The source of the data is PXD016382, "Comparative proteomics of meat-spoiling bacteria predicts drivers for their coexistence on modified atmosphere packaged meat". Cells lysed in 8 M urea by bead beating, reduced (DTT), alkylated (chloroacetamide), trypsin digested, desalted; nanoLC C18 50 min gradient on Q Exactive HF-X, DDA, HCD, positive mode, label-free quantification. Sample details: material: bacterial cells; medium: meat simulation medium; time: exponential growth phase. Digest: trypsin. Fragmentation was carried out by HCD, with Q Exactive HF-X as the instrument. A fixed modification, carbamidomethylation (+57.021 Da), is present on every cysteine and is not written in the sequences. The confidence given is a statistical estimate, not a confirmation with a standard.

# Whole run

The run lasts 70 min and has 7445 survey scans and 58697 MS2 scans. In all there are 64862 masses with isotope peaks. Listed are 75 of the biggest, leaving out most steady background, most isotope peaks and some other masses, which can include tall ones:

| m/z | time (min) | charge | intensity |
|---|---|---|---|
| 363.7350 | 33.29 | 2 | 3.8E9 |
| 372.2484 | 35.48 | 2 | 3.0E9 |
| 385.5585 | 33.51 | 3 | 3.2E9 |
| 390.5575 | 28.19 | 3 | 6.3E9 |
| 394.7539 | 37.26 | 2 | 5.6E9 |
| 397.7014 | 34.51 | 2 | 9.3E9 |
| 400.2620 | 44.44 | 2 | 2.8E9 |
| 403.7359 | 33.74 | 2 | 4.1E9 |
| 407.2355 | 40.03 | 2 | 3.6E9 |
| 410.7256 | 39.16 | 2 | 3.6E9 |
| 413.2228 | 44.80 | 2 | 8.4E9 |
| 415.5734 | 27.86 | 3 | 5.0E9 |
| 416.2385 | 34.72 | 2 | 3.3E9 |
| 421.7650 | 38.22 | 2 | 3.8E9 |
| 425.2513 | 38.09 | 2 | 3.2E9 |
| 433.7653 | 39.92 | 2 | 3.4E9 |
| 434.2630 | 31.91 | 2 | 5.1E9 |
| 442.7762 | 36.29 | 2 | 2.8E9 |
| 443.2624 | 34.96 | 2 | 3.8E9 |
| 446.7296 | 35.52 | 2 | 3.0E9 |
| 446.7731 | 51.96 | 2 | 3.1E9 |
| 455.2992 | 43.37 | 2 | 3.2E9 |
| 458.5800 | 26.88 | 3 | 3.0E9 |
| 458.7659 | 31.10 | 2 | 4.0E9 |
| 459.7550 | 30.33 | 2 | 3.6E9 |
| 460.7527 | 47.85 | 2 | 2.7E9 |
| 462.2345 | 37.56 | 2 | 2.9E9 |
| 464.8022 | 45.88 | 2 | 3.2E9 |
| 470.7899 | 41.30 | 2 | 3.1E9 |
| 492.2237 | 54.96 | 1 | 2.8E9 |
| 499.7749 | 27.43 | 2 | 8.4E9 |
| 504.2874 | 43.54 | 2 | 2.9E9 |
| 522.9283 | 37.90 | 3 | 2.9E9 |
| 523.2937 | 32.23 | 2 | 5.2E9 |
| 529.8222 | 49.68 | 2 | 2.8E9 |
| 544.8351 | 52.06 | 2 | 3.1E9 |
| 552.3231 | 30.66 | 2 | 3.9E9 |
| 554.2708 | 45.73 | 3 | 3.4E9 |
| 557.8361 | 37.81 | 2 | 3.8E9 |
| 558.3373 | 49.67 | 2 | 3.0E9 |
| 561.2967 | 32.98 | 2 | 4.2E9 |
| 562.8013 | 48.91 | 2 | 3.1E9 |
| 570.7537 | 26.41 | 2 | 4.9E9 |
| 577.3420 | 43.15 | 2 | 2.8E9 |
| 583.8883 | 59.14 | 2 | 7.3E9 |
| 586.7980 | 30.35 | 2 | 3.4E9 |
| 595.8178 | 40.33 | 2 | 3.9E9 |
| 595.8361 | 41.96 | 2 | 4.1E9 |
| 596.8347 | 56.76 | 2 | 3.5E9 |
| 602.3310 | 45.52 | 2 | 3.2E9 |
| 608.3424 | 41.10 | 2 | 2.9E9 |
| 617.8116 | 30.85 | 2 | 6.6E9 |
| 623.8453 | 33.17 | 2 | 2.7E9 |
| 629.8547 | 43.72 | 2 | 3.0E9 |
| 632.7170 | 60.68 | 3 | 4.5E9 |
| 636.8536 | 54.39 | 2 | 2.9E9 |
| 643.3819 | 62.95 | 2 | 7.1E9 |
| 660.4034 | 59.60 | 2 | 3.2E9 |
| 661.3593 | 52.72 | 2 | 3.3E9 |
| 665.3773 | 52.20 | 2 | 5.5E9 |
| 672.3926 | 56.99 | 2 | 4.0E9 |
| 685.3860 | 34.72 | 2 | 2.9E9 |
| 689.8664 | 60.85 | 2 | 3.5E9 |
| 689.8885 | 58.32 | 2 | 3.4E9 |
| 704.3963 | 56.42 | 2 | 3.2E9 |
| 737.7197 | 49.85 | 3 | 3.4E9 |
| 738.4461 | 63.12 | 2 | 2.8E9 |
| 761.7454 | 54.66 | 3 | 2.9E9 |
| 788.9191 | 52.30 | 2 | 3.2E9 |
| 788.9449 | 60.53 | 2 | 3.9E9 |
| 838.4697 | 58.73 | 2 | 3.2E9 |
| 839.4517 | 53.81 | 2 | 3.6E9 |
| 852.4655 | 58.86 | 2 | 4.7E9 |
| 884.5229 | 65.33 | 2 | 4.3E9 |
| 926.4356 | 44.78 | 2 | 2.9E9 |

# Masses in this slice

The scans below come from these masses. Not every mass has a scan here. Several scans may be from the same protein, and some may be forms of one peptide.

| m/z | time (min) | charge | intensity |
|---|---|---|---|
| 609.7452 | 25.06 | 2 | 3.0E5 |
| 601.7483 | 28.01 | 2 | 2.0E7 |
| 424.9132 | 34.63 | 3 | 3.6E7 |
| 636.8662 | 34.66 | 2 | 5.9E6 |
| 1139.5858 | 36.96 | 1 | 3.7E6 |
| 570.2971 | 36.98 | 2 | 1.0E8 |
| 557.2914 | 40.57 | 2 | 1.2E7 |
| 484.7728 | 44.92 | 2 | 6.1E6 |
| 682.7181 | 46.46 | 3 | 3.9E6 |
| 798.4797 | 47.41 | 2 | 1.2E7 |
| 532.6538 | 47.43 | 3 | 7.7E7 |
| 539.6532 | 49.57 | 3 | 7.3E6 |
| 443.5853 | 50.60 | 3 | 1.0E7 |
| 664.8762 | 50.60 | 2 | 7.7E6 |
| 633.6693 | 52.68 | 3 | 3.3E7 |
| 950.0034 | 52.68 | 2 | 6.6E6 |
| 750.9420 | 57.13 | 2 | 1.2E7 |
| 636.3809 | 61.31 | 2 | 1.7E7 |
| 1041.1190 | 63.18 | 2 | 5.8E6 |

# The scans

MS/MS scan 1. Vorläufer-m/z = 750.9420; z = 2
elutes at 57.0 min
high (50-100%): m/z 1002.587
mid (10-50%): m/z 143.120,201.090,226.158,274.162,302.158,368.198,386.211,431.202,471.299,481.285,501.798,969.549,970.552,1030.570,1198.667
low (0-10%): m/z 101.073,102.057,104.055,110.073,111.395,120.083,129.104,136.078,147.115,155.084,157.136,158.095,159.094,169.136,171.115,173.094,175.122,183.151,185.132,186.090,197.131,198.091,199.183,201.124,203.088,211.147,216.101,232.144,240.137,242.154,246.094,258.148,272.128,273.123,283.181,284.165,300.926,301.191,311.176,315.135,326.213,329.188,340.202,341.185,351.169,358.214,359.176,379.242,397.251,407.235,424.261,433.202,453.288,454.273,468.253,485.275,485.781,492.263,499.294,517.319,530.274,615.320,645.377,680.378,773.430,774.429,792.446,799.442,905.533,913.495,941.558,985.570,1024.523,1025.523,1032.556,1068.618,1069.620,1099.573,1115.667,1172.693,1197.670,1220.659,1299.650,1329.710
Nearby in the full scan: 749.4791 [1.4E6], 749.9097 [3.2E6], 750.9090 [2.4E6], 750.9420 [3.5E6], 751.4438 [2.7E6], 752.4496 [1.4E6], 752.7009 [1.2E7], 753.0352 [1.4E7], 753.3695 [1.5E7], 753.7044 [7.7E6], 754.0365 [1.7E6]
Candidates, best first:
#1 LGSAGLPLFQTQLR: almost certain, 99%
Assignments: {"101.073": "imm Q", "120.083": "imm F", "143.120": "a2", "158.095": "y1-NH3", "171.115": "b2", "175.122": "y1", "198.091": "internal GSA-H2O", "216.101": "internal GSA", "240.137": "b3-H2O", "242.154": "internal AGL", "258.148": "b3", "273.123": "internal GSAG", "301.191": "a4", "311.176": "b4-H2O", "329.188": "b4", "358.214": "a5", "368.198": "b5-H2O", "386.211": "b5", "471.299": "a6", "481.285": "b6-H2O", "499.294": "b6", "501.798": "y8^2+", "517.319": "y4", "645.377": "y5", "774.429": "y6-H2O", "792.446": "y6", "905.533": "y7", "1002.587": "y8", "1115.667": "y9", "1172.693": "y10"}
Likely co-fragmented peptide: AEAEWNALFASYK, charge 2, m/z 750.37; its peaks: y1 147.115, b2 201.090, b3 272.128, y4 468.253, y5 615.320, y7 799.442, y8 913.495, y9 1099.573, y11 1299.650

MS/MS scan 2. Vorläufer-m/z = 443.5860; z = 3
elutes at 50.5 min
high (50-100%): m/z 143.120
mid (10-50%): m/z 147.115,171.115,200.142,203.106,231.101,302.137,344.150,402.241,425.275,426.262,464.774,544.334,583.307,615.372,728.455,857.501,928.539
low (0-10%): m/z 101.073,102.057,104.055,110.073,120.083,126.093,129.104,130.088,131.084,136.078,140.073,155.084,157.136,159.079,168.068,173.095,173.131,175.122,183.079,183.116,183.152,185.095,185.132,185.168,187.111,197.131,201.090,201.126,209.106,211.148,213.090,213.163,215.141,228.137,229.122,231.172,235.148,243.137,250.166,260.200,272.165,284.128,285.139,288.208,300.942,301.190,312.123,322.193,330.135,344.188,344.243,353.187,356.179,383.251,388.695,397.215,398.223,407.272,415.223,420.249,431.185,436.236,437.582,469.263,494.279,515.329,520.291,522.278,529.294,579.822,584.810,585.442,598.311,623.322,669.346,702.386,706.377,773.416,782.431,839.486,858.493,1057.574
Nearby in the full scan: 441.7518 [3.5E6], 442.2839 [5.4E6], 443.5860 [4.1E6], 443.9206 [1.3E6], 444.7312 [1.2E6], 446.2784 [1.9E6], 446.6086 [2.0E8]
Candidates, best first:
#1 AVTEAELAHFLK: almost certain, 99%
Assignments: {"102.057": "imm E", "110.073": "imm H", "120.083": "imm F", "129.104": "y1-H2O", "130.088": "y1-NH3", "143.120": "a2", "147.115": "y1", "171.115": "b2", "260.200": "y2", "272.165": "b3", "284.128": "internal TEA-H2O", "302.137": "internal TEA", "312.123": "internal EAE-H2O", "322.193": "internal LAH", "330.135": "internal EAE", "356.179": "internal AHF", "398.223": "internal HFL", "407.272": "y3", "420.249": "y7-H2O^2+", "431.185": "internal TEAE", "437.582": "prec-H2O^3+", "464.774": "y8^2+", "469.263": "internal LAHF", "520.291": "y9-H2O^2+", "529.294": "y9^2+", "544.334": "y4", "579.822": "y10^2+", "615.372": "y5", "728.455": "y6", "839.486": "y7-H2O", "857.501": "y7", "928.539": "y8", "1057.574": "y9"}

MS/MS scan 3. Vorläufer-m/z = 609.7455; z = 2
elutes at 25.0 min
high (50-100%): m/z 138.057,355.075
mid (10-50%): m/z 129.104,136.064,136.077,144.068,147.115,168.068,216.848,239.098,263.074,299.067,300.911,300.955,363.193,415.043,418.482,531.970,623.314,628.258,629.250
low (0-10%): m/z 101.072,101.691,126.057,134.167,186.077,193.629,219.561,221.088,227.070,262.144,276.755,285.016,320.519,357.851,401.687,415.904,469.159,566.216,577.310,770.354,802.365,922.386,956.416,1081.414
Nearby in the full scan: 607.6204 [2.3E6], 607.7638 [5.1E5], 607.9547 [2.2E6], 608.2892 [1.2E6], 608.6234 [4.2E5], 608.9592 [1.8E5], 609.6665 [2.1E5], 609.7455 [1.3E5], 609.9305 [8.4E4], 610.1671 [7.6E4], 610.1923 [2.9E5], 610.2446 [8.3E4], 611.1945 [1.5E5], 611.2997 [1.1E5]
Candidates, best first:
#1 M(ox)DGEM(ox)PYTDK: almost certain, 99%
Assignments: {"129.104": "y1-H2O", "136.077": "imm Y", "147.115": "y1", "262.144": "y2", "263.074": "b2", "363.193": "y3", "623.314": "y5", "770.354": "y6", "956.416": "y8"}

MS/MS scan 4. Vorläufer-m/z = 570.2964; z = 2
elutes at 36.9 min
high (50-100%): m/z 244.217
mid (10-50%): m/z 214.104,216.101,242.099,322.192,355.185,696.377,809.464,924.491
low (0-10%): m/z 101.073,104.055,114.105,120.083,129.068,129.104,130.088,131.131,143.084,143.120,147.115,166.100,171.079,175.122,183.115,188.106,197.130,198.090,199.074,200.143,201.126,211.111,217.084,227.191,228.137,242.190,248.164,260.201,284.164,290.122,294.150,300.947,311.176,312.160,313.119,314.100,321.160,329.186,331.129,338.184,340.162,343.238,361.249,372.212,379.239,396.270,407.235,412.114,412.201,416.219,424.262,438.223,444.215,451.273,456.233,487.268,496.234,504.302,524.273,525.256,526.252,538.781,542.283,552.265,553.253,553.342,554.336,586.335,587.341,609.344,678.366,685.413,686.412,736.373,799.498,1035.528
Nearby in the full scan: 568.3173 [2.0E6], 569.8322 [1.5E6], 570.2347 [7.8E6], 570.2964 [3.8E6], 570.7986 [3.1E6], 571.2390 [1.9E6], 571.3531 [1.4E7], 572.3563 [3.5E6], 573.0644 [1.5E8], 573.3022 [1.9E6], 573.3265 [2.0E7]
Candidates, best first:
#1 NTDISGTIYR: almost certain, 99%
Assignments: {"175.122": "y1", "188.106": "a2", "198.090": "b2-H2O", "199.074": "b2-NH3", "216.101": "b2", "313.119": "b3-H2O", "314.100": "b3-NH3", "321.160": "y2-NH3", "331.129": "b3", "338.184": "y2", "416.219": "a4", "444.215": "b4", "451.273": "y3", "609.344": "y5", "678.366": "y6-H2O", "696.377": "y6", "809.464": "y7", "924.491": "y8"}

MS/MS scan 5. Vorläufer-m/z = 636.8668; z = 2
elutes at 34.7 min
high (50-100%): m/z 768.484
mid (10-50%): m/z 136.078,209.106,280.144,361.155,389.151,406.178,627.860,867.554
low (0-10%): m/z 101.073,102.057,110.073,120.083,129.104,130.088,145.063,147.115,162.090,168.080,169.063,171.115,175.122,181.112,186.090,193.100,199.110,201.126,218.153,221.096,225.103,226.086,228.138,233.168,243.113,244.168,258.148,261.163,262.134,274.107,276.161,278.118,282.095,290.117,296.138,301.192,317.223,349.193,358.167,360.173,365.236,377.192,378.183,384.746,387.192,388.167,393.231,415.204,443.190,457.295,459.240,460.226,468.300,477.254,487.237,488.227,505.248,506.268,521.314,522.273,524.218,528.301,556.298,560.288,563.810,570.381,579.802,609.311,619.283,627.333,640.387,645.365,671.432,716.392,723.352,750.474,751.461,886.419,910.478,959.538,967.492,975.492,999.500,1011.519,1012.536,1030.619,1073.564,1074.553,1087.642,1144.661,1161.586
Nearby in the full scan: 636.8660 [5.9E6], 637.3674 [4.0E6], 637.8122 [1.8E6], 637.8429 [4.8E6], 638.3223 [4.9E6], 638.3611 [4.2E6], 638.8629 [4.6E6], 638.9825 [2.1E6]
Candidates, best first:
#1 QGGYVPTIRPGK: almost certain, 98%
Assignments: {"101.073": "a1", "129.104": "y1-H2O", "130.088": "y1-NH3", "136.078": "imm Y", "147.115": "y1", "168.080": "b2-H2O", "169.063": "b2-NH3", "171.115": "internal PT-CO", "186.090": "b2", "193.100": "internal GY-CO", "199.110": "internal PT", "221.096": "internal GY", "225.103": "b3-H2O", "226.086": "b3-NH3", "243.113": "b3", "278.118": "internal GGY", "301.192": "y3", "378.183": "a4", "384.746": "y7^2+", "388.167": "b4-H2O", "389.151": "b4-NH3", "406.178": "b4", "457.295": "y4", "468.300": "internal PTIR", "477.254": "a5", "487.237": "b5-H2O", "488.227": "b5-NH3", "505.248": "b5", "563.810": "b11^2+", "570.381": "y5", "627.860": "prec-H2O^2+", "671.432": "y6", "750.474": "y7-H2O", "751.461": "y7-NH3", "768.484": "y7", "867.554": "y8", "1030.619": "y9", "1087.642": "y10", "1144.661": "y11"}
Likely co-fragmented peptide: SGELYYGEQAR, charge 2, m/z 636.81; its peaks: b2 145.063, y1 175.122, b3 274.107, b4 387.192, y5 560.288, y6 723.352, y7 886.419, y8 999.500

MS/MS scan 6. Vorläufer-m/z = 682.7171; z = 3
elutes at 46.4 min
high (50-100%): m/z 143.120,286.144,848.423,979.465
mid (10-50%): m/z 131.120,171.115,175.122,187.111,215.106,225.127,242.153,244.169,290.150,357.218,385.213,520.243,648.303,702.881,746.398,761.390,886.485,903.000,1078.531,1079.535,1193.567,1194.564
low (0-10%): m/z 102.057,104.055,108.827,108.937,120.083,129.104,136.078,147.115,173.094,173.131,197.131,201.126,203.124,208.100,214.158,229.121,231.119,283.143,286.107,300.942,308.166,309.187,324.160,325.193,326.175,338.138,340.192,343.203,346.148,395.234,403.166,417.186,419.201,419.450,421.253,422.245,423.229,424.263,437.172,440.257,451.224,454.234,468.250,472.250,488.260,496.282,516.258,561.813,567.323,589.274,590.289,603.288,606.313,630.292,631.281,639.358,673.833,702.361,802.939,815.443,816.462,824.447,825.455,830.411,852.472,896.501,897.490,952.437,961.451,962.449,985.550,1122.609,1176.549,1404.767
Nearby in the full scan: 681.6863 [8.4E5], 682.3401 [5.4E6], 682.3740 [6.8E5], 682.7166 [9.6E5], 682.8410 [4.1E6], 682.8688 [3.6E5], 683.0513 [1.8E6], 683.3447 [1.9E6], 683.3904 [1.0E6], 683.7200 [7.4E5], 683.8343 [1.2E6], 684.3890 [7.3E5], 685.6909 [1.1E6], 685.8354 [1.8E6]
Candidates, best first:
#1 LQTVISPGQHVALLGENNR: almost certain, 99%
Assignments: {"102.057": "imm E", "175.122": "y1", "214.158": "a2", "225.127": "b2-NH3", "242.153": "b2", "325.193": "b3-H2O", "326.175": "b3-NH3", "343.203": "b3", "424.263": "b4-H2O", "561.813": "y10^2+", "589.274": "y5", "702.361": "y6", "702.881": "y13^2+", "746.398": "y14^2+", "802.939": "y15^2+", "815.443": "y7", "852.472": "y16^2+", "886.485": "y8", "903.000": "y17^2+", "985.550": "y9", "1122.609": "y10", "1404.767": "y13"}
Likely co-fragmented peptide: GIDVMSLQTEDR, charge 2, m/z 682.34; its peaks: b2 171.115, b3 286.144, y2 290.150, b4 385.213, b5 516.258, y4 520.243, b6 603.288, y5 648.303, y6 761.390, y7 848.423, y8 979.465, y9 1078.531, y10 1193.567

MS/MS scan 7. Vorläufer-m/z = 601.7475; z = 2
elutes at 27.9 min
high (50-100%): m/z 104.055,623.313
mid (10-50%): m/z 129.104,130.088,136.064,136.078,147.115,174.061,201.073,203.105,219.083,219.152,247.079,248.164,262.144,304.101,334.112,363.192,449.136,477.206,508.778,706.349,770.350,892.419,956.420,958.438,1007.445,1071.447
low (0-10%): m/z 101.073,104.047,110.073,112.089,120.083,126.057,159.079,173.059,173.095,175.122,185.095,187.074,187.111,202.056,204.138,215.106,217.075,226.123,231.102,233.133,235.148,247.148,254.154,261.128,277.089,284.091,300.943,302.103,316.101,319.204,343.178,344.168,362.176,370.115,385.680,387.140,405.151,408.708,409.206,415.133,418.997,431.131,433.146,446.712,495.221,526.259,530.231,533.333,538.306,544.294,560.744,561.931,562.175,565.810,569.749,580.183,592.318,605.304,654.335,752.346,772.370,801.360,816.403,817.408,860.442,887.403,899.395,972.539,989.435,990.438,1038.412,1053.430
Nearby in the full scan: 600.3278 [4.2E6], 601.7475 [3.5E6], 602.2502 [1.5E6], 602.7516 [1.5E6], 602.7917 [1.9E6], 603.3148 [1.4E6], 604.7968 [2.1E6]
Relative to scan 3, the neutral mass is about 16.00 Da lighter. Recurring here: that scan's y1, y2, y3, y5, y6 and y8. Shifted by that mass: that scan's b2 to 247.079.
Candidates, best first:
#1 MDGEM(ox)PYTDK: almost certain, 99%
Assignments: {"104.055": "imm M", "129.104": "y1-H2O", "130.088": "y1-NH3", "136.078": "imm Y", "147.115": "y1", "159.079": "internal GE-CO", "173.059": "internal DG", "187.074": "internal GE", "219.083": "a2", "233.133": "internal PY-CO", "247.079": "b2", "261.128": "internal PY", "262.144": "y2", "277.089": "internal EM(ox)", "284.091": "internal DGE-H2O", "302.103": "internal DGE", "304.101": "b3", "316.101": "internal GEM(ox)-H2O", "334.112": "internal GEM(ox)", "344.168": "internal PYT-H2O", "362.176": "internal PYT", "363.192": "y3", "385.680": "y6^2+", "405.151": "a4", "415.133": "b4-H2O", "433.146": "b4", "477.206": "internal PYTD", "526.259": "y4", "562.175": "b5-H2O", "569.749": "prec-CH4SO^2+", "580.183": "b5", "605.304": "y5-H2O", "623.313": "y5", "706.349": "y6-CH4SO", "752.346": "y6-H2O", "770.350": "y6", "892.419": "y8-CH4SO", "899.395": "y7", "956.420": "y8", "1007.445": "y9-CH4SO", "1053.430": "y9-H2O", "1071.447": "y9"}

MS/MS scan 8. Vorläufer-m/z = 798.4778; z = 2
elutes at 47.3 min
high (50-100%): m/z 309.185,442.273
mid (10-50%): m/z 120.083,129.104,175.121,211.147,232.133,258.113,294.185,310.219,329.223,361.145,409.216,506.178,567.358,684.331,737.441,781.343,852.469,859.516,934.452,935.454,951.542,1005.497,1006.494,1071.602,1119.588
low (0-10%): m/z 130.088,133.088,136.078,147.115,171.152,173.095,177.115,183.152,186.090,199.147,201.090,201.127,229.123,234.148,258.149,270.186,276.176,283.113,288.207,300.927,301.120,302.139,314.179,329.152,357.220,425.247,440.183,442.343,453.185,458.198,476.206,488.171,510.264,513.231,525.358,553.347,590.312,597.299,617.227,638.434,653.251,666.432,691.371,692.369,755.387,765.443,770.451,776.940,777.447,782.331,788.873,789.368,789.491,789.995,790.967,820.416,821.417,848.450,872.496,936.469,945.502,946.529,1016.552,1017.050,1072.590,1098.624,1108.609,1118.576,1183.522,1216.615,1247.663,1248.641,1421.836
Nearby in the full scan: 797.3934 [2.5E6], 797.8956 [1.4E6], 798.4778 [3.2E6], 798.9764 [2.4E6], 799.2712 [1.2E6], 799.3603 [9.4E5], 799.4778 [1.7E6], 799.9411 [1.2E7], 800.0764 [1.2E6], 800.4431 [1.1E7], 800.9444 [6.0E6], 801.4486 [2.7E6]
Candidates, best first:
#1 VVAVRPDGSLNISLR: highly likely, 90%
Assignments: {"171.152": "a2", "175.121": "y1", "199.147": "b2", "270.186": "b3", "288.207": "y2", "525.358": "b5", "737.441": "b7", "859.516": "y8", "1071.602": "y10", "1421.836": "b14"}
Likely co-fragmented peptide: SSTAELANETCAAIR, charge 2, m/z 797.39; its peaks: b5 476.206, y5 590.312, y6 691.371, y7 820.416, y8 934.452, y9 1005.497, y10 1118.576

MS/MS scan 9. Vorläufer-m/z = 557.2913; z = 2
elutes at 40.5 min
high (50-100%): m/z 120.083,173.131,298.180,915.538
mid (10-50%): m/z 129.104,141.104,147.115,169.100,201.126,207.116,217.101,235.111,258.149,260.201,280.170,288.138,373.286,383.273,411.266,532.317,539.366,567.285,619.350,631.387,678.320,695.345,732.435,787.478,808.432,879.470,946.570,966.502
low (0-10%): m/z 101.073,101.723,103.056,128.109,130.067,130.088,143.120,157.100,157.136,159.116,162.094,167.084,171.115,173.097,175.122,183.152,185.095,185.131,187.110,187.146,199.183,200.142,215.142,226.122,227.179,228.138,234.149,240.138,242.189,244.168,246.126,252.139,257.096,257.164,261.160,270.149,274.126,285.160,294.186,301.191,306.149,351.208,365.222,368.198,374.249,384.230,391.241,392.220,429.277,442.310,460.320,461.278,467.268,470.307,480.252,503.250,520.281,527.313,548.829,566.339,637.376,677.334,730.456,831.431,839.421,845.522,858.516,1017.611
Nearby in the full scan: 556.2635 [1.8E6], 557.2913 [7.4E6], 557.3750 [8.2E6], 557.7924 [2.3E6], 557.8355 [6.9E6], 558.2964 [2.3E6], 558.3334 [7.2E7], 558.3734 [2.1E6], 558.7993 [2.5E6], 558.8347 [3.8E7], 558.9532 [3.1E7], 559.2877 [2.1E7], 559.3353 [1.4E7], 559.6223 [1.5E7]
Candidates, best first: no reliable match

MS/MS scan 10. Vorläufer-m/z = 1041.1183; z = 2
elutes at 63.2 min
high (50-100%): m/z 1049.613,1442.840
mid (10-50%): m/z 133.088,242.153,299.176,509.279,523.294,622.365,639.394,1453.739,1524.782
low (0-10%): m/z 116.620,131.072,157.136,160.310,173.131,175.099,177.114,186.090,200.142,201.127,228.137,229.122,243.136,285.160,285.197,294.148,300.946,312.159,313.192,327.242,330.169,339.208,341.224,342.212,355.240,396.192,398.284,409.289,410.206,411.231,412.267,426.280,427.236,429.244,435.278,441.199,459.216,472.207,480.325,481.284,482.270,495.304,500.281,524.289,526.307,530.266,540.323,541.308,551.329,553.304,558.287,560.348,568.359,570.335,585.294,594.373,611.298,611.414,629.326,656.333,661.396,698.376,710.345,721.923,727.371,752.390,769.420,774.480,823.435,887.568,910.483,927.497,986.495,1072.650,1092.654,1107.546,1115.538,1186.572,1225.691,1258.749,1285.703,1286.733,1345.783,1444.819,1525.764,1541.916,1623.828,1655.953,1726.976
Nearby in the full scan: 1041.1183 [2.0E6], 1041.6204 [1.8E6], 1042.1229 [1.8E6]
Candidates, best first:
#1 AGIIANVPSSVGQLLTTQLAK: almost certain, 99%
Assignments: {"200.142": "y2-H2O", "201.127": "y2-NH3", "242.153": "b3", "285.160": "internal ANV", "299.176": "internal IAN", "313.192": "internal QLA", "327.242": "a4", "355.240": "b4", "398.284": "a5", "426.280": "b5", "523.294": "b6-NH3", "540.323": "b6", "560.348": "y5", "622.365": "b7-NH3", "639.394": "b7", "661.396": "y6", "721.923": "y14^2+", "774.480": "y7", "887.568": "y8", "1072.650": "y10", "1258.749": "y12", "1345.783": "y13", "1442.840": "y14", "1541.916": "y15", "1655.953": "y16", "1726.976": "y17"}

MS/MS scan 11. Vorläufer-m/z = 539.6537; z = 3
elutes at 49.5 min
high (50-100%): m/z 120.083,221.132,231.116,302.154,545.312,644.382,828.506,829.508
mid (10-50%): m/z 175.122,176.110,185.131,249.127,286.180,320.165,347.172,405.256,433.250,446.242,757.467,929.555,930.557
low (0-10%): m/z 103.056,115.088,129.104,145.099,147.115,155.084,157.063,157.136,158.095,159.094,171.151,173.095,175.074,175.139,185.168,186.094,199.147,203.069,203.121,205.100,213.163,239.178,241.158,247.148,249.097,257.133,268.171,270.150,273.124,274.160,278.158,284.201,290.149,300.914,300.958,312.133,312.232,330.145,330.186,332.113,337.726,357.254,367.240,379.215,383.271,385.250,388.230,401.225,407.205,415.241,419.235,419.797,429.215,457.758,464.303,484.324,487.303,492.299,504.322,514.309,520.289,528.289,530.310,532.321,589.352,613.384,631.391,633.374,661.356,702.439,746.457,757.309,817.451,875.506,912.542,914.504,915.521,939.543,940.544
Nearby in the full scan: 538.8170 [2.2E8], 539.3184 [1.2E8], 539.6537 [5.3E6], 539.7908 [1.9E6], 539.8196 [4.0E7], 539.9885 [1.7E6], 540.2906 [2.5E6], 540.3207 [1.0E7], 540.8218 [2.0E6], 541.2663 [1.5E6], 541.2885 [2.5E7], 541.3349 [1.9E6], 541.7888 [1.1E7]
Candidates, best first:
#1 IGAHIPIPGVDASQLK as its M+1 isotope: about even, 50%
#2 something else: about even, 50%
Assignments: {"129.104": "y1-H2O", "147.115": "y1", "379.215": "b4", "457.758": "y9^2+", "464.303": "a5", "492.299": "b5", "589.352": "b6", "661.356": "y6", "702.439": "b7", "817.451": "y8", "914.504": "y9"}

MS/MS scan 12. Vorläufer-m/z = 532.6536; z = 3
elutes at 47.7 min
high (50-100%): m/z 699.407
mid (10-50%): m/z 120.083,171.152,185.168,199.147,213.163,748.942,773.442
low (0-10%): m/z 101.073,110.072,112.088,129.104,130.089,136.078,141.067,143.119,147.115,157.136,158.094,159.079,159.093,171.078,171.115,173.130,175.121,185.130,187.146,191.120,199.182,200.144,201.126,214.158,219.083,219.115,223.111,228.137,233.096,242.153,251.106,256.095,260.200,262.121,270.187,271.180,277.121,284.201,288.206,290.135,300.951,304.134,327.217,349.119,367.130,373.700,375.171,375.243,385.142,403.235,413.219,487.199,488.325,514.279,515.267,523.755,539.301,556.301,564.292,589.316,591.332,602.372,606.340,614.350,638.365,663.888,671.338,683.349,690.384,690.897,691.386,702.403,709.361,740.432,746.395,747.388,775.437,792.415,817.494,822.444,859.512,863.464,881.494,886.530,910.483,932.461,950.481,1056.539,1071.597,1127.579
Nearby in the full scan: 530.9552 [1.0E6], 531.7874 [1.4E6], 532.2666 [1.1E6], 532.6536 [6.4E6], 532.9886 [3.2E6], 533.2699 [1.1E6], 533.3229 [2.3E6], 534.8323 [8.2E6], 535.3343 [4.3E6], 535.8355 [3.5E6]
The same neutral mass as scan 8, in a different charge state and at about the same time. Recurring here: that scan's b2, b3, y1, y2, y8 and y10.
Candidates, best first:
#1 VVAVRPDGSLNISLR: almost certain, 99%
Assignments: {"112.088": "imm R-NH3", "143.119": "internal VA-CO", "158.094": "y1-NH3", "171.115": "internal VA", "171.152": "a2", "173.130": "internal SL-CO", "175.121": "y1", "199.147": "b2", "200.144": "internal LN-CO", "201.126": "internal SL", "228.137": "internal LN", "270.187": "b3", "271.180": "y2-NH3", "288.206": "y2", "327.217": "internal AVR", "375.243": "y3", "488.325": "y4", "602.372": "y5", "614.350": "y11^2+", "663.888": "y12^2+", "690.897": "y13-NH3^2+", "699.407": "y13^2+", "740.432": "y14-NH3^2+", "748.942": "y14^2+", "859.512": "y8", "881.494": "b9", "1071.597": "y10"}

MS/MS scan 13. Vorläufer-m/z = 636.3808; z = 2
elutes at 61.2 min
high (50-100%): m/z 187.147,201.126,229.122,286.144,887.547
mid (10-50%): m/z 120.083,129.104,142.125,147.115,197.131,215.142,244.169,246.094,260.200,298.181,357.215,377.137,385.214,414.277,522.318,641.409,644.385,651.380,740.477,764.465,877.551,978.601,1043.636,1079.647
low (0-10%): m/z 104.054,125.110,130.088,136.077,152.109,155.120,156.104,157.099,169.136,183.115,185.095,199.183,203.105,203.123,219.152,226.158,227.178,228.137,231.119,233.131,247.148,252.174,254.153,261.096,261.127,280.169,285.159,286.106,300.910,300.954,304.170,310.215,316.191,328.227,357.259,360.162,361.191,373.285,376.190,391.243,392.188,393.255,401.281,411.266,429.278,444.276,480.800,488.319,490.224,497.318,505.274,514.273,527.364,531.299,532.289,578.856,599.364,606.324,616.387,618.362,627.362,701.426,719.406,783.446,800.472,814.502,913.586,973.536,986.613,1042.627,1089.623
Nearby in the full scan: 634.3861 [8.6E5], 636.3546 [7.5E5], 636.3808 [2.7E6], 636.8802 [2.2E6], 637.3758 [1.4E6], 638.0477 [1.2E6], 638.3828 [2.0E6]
Candidates, best first:
#1 DLGVFVNIGLPK: almost certain, 99%
Assignments: {"120.083": "imm F", "129.104": "y1-H2O", "130.088": "y1-NH3", "147.115": "y1", "157.099": "internal GV", "201.126": "a2", "219.152": "internal VF-CO", "226.158": "y2-H2O", "228.137": "internal NI", "229.122": "b2", "244.169": "y2", "247.148": "internal VF", "285.159": "internal NIG", "286.144": "b3", "304.170": "internal GVF", "361.191": "internal FVN", "385.214": "b4", "414.277": "y4", "444.276": "y8^2+", "514.273": "b5-H2O", "527.364": "y5", "532.289": "b5", "641.409": "y6", "740.477": "y7", "887.547": "y8", "986.613": "y9", "1043.636": "y10"}
Likely co-fragmented peptide: VMEVLDLVNLK, charge 2, m/z 636.87; its peaks: b2 231.119, y2 260.200, b3 360.162, y6 701.426, y8 913.586, y9 1042.627

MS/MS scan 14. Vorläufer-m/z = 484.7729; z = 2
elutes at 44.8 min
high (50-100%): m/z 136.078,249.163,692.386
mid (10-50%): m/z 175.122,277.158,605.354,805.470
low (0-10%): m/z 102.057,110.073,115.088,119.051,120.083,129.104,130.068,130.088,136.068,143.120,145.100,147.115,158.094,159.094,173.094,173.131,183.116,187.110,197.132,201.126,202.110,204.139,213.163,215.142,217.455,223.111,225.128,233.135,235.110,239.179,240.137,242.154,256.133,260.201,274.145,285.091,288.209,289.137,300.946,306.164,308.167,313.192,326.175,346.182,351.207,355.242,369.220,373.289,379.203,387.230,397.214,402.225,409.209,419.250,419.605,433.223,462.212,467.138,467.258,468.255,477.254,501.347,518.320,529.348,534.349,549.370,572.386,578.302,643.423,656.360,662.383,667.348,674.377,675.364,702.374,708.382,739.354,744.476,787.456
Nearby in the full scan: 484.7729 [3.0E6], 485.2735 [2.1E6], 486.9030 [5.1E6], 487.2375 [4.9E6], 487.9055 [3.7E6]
Candidates, best first:
#1 YLSSVLMR: highly likely, 95%
Assignments: {"136.078": "imm Y", "158.094": "y1-NH3", "173.131": "internal LS-CO", "175.122": "y1", "183.116": "internal LS-H2O", "187.110": "internal SV", "201.126": "internal LS", "213.163": "internal VL", "249.163": "a2", "256.133": "internal SSV-H2O", "274.145": "internal SSV", "277.158": "b2", "289.137": "y2-NH3", "306.164": "y2", "346.182": "b3-H2O", "387.230": "internal LSSV", "402.225": "y3-NH3", "419.250": "y3", "518.320": "y4", "605.354": "y5", "674.377": "y6-H2O", "675.364": "y6-NH3", "692.386": "y6", "787.456": "y7-H2O", "805.470": "y7"}

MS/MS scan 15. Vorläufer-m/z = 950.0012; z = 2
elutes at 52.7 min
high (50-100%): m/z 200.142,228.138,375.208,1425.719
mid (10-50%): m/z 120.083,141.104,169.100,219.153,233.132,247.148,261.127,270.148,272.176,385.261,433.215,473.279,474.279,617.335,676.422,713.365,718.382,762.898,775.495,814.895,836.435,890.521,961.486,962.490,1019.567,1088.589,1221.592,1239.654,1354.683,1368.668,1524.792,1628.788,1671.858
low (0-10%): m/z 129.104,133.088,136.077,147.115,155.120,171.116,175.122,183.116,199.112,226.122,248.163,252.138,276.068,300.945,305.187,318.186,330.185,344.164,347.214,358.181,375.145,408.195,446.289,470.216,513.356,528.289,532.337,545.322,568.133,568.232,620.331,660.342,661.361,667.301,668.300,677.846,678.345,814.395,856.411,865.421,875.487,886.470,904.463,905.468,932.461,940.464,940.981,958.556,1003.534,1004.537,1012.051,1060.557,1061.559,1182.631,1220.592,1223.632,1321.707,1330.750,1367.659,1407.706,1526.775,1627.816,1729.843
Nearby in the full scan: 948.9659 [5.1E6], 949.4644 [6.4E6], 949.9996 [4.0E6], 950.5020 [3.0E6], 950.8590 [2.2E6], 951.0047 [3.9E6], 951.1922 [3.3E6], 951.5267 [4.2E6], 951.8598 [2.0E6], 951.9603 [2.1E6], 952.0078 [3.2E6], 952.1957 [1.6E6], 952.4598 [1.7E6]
Candidates, best first:
#1 NIFVADGYEDVYKLPR: almost certain, 99%
Assignments: {"120.083": "imm F", "136.077": "imm Y", "171.116": "internal VA", "175.122": "y1", "200.142": "a2", "219.153": "internal FV-CO", "228.138": "b2", "247.148": "internal FV", "272.176": "y2", "318.186": "internal FVA", "347.214": "a3", "358.181": "b3-NH3", "375.208": "b3", "385.261": "y3", "433.215": "internal FVAD", "474.279": "b4", "513.356": "y4", "528.289": "b5-NH3", "620.331": "y10^2+", "660.342": "b6", "676.422": "y5", "677.846": "y11^2+", "678.345": "y11^2+ isotope", "713.365": "y12^2+", "762.898": "y13^2+", "775.495": "y6", "836.435": "y14^2+", "890.521": "y7", "1019.567": "y8", "1182.631": "y9", "1239.654": "y10", "1354.683": "y11", "1407.706": "y12-H2O", "1425.719": "y12", "1524.792": "y13", "1627.816": "b14", "1671.858": "y14"}
Likely co-fragmented peptide: APTPYFCVGWTGSPAGTK, charge 2, m/z 948.96; its peaks: y1 147.115, b2 169.100, y2 248.163, b3 270.148, y3 305.187, y5 473.279, y7 617.335, y8 718.382, y9 904.463, y10 961.486, y11 1060.557, y12 1220.592, y13 1367.659

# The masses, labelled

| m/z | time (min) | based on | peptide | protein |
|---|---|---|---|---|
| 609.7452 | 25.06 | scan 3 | M(ox)DGEM(ox)PYTDK | DNA-binding protein (A0A291BV87) |
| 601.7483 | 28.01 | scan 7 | MDGEM(ox)PYTDK | DNA-binding protein (A0A291BV87) |
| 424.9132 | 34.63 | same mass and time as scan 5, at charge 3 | QGGYVPTIRPGK | secY |
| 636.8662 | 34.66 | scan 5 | QGGYVPTIRPGK | secY |
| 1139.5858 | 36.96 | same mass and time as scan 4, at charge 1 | NTDISGTIYR | DNA-binding protein (A0A291BV87) |
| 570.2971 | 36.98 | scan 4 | NTDISGTIYR | DNA-binding protein (A0A291BV87) |
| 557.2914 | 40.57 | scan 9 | unknown | - |
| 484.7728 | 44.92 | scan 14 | YLSSVLMR | secY |
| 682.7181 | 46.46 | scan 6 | LQTVISPGQHVALLGENNR | menE |
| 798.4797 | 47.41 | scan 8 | VVAVRPDGSLNISLR | DNA-binding protein (A0A291BV87) |
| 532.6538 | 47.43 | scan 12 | VVAVRPDGSLNISLR | DNA-binding protein (A0A291BV87) |
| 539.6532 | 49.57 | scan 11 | IGAHIPIPGVDASQLK as its M+1 isotope (uncertain) | secY, if the peptide is right |
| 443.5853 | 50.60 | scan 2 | AVTEAELAHFLK | menE |
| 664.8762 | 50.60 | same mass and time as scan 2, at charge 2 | AVTEAELAHFLK | menE |
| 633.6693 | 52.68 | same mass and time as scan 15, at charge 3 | NIFVADGYEDVYKLPR | DNA-binding protein (A0A291BV87) |
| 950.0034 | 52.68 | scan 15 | NIFVADGYEDVYKLPR | DNA-binding protein (A0A291BV87) |
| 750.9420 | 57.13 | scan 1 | LGSAGLPLFQTQLR | menE |
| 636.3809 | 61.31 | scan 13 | DLGVFVNIGLPK | DNA-binding protein (A0A291BV87) |
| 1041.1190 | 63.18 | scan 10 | AGIIANVPSSVGQLLTTQLAK | secY |

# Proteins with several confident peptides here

- Scans 1, 2 and 6: 3 peptides of 2-succinylbenzoate--CoA ligase (menE, A0A291KHQ6). These scans cover residues 43-61, 310-323 and 433-444 of its 478 residues.
- Scans 3, 4, 7, 8, 12, 13 and 15: 5 peptides of DNA-binding protein (BTBSAS_100025, A0A291BV87). These scans cover residues 25-40, 92-103, 161-170, 207-221 and 242-251 of its 308 residues.
- Scans 5, 10 and 14: 3 peptides of Protein translocase subunit SecY (secY, A0A1D2JVC3). These scans cover residues 184-204, 344-355 and 360-367 of its 431 residues. Scan 11 may belong here too.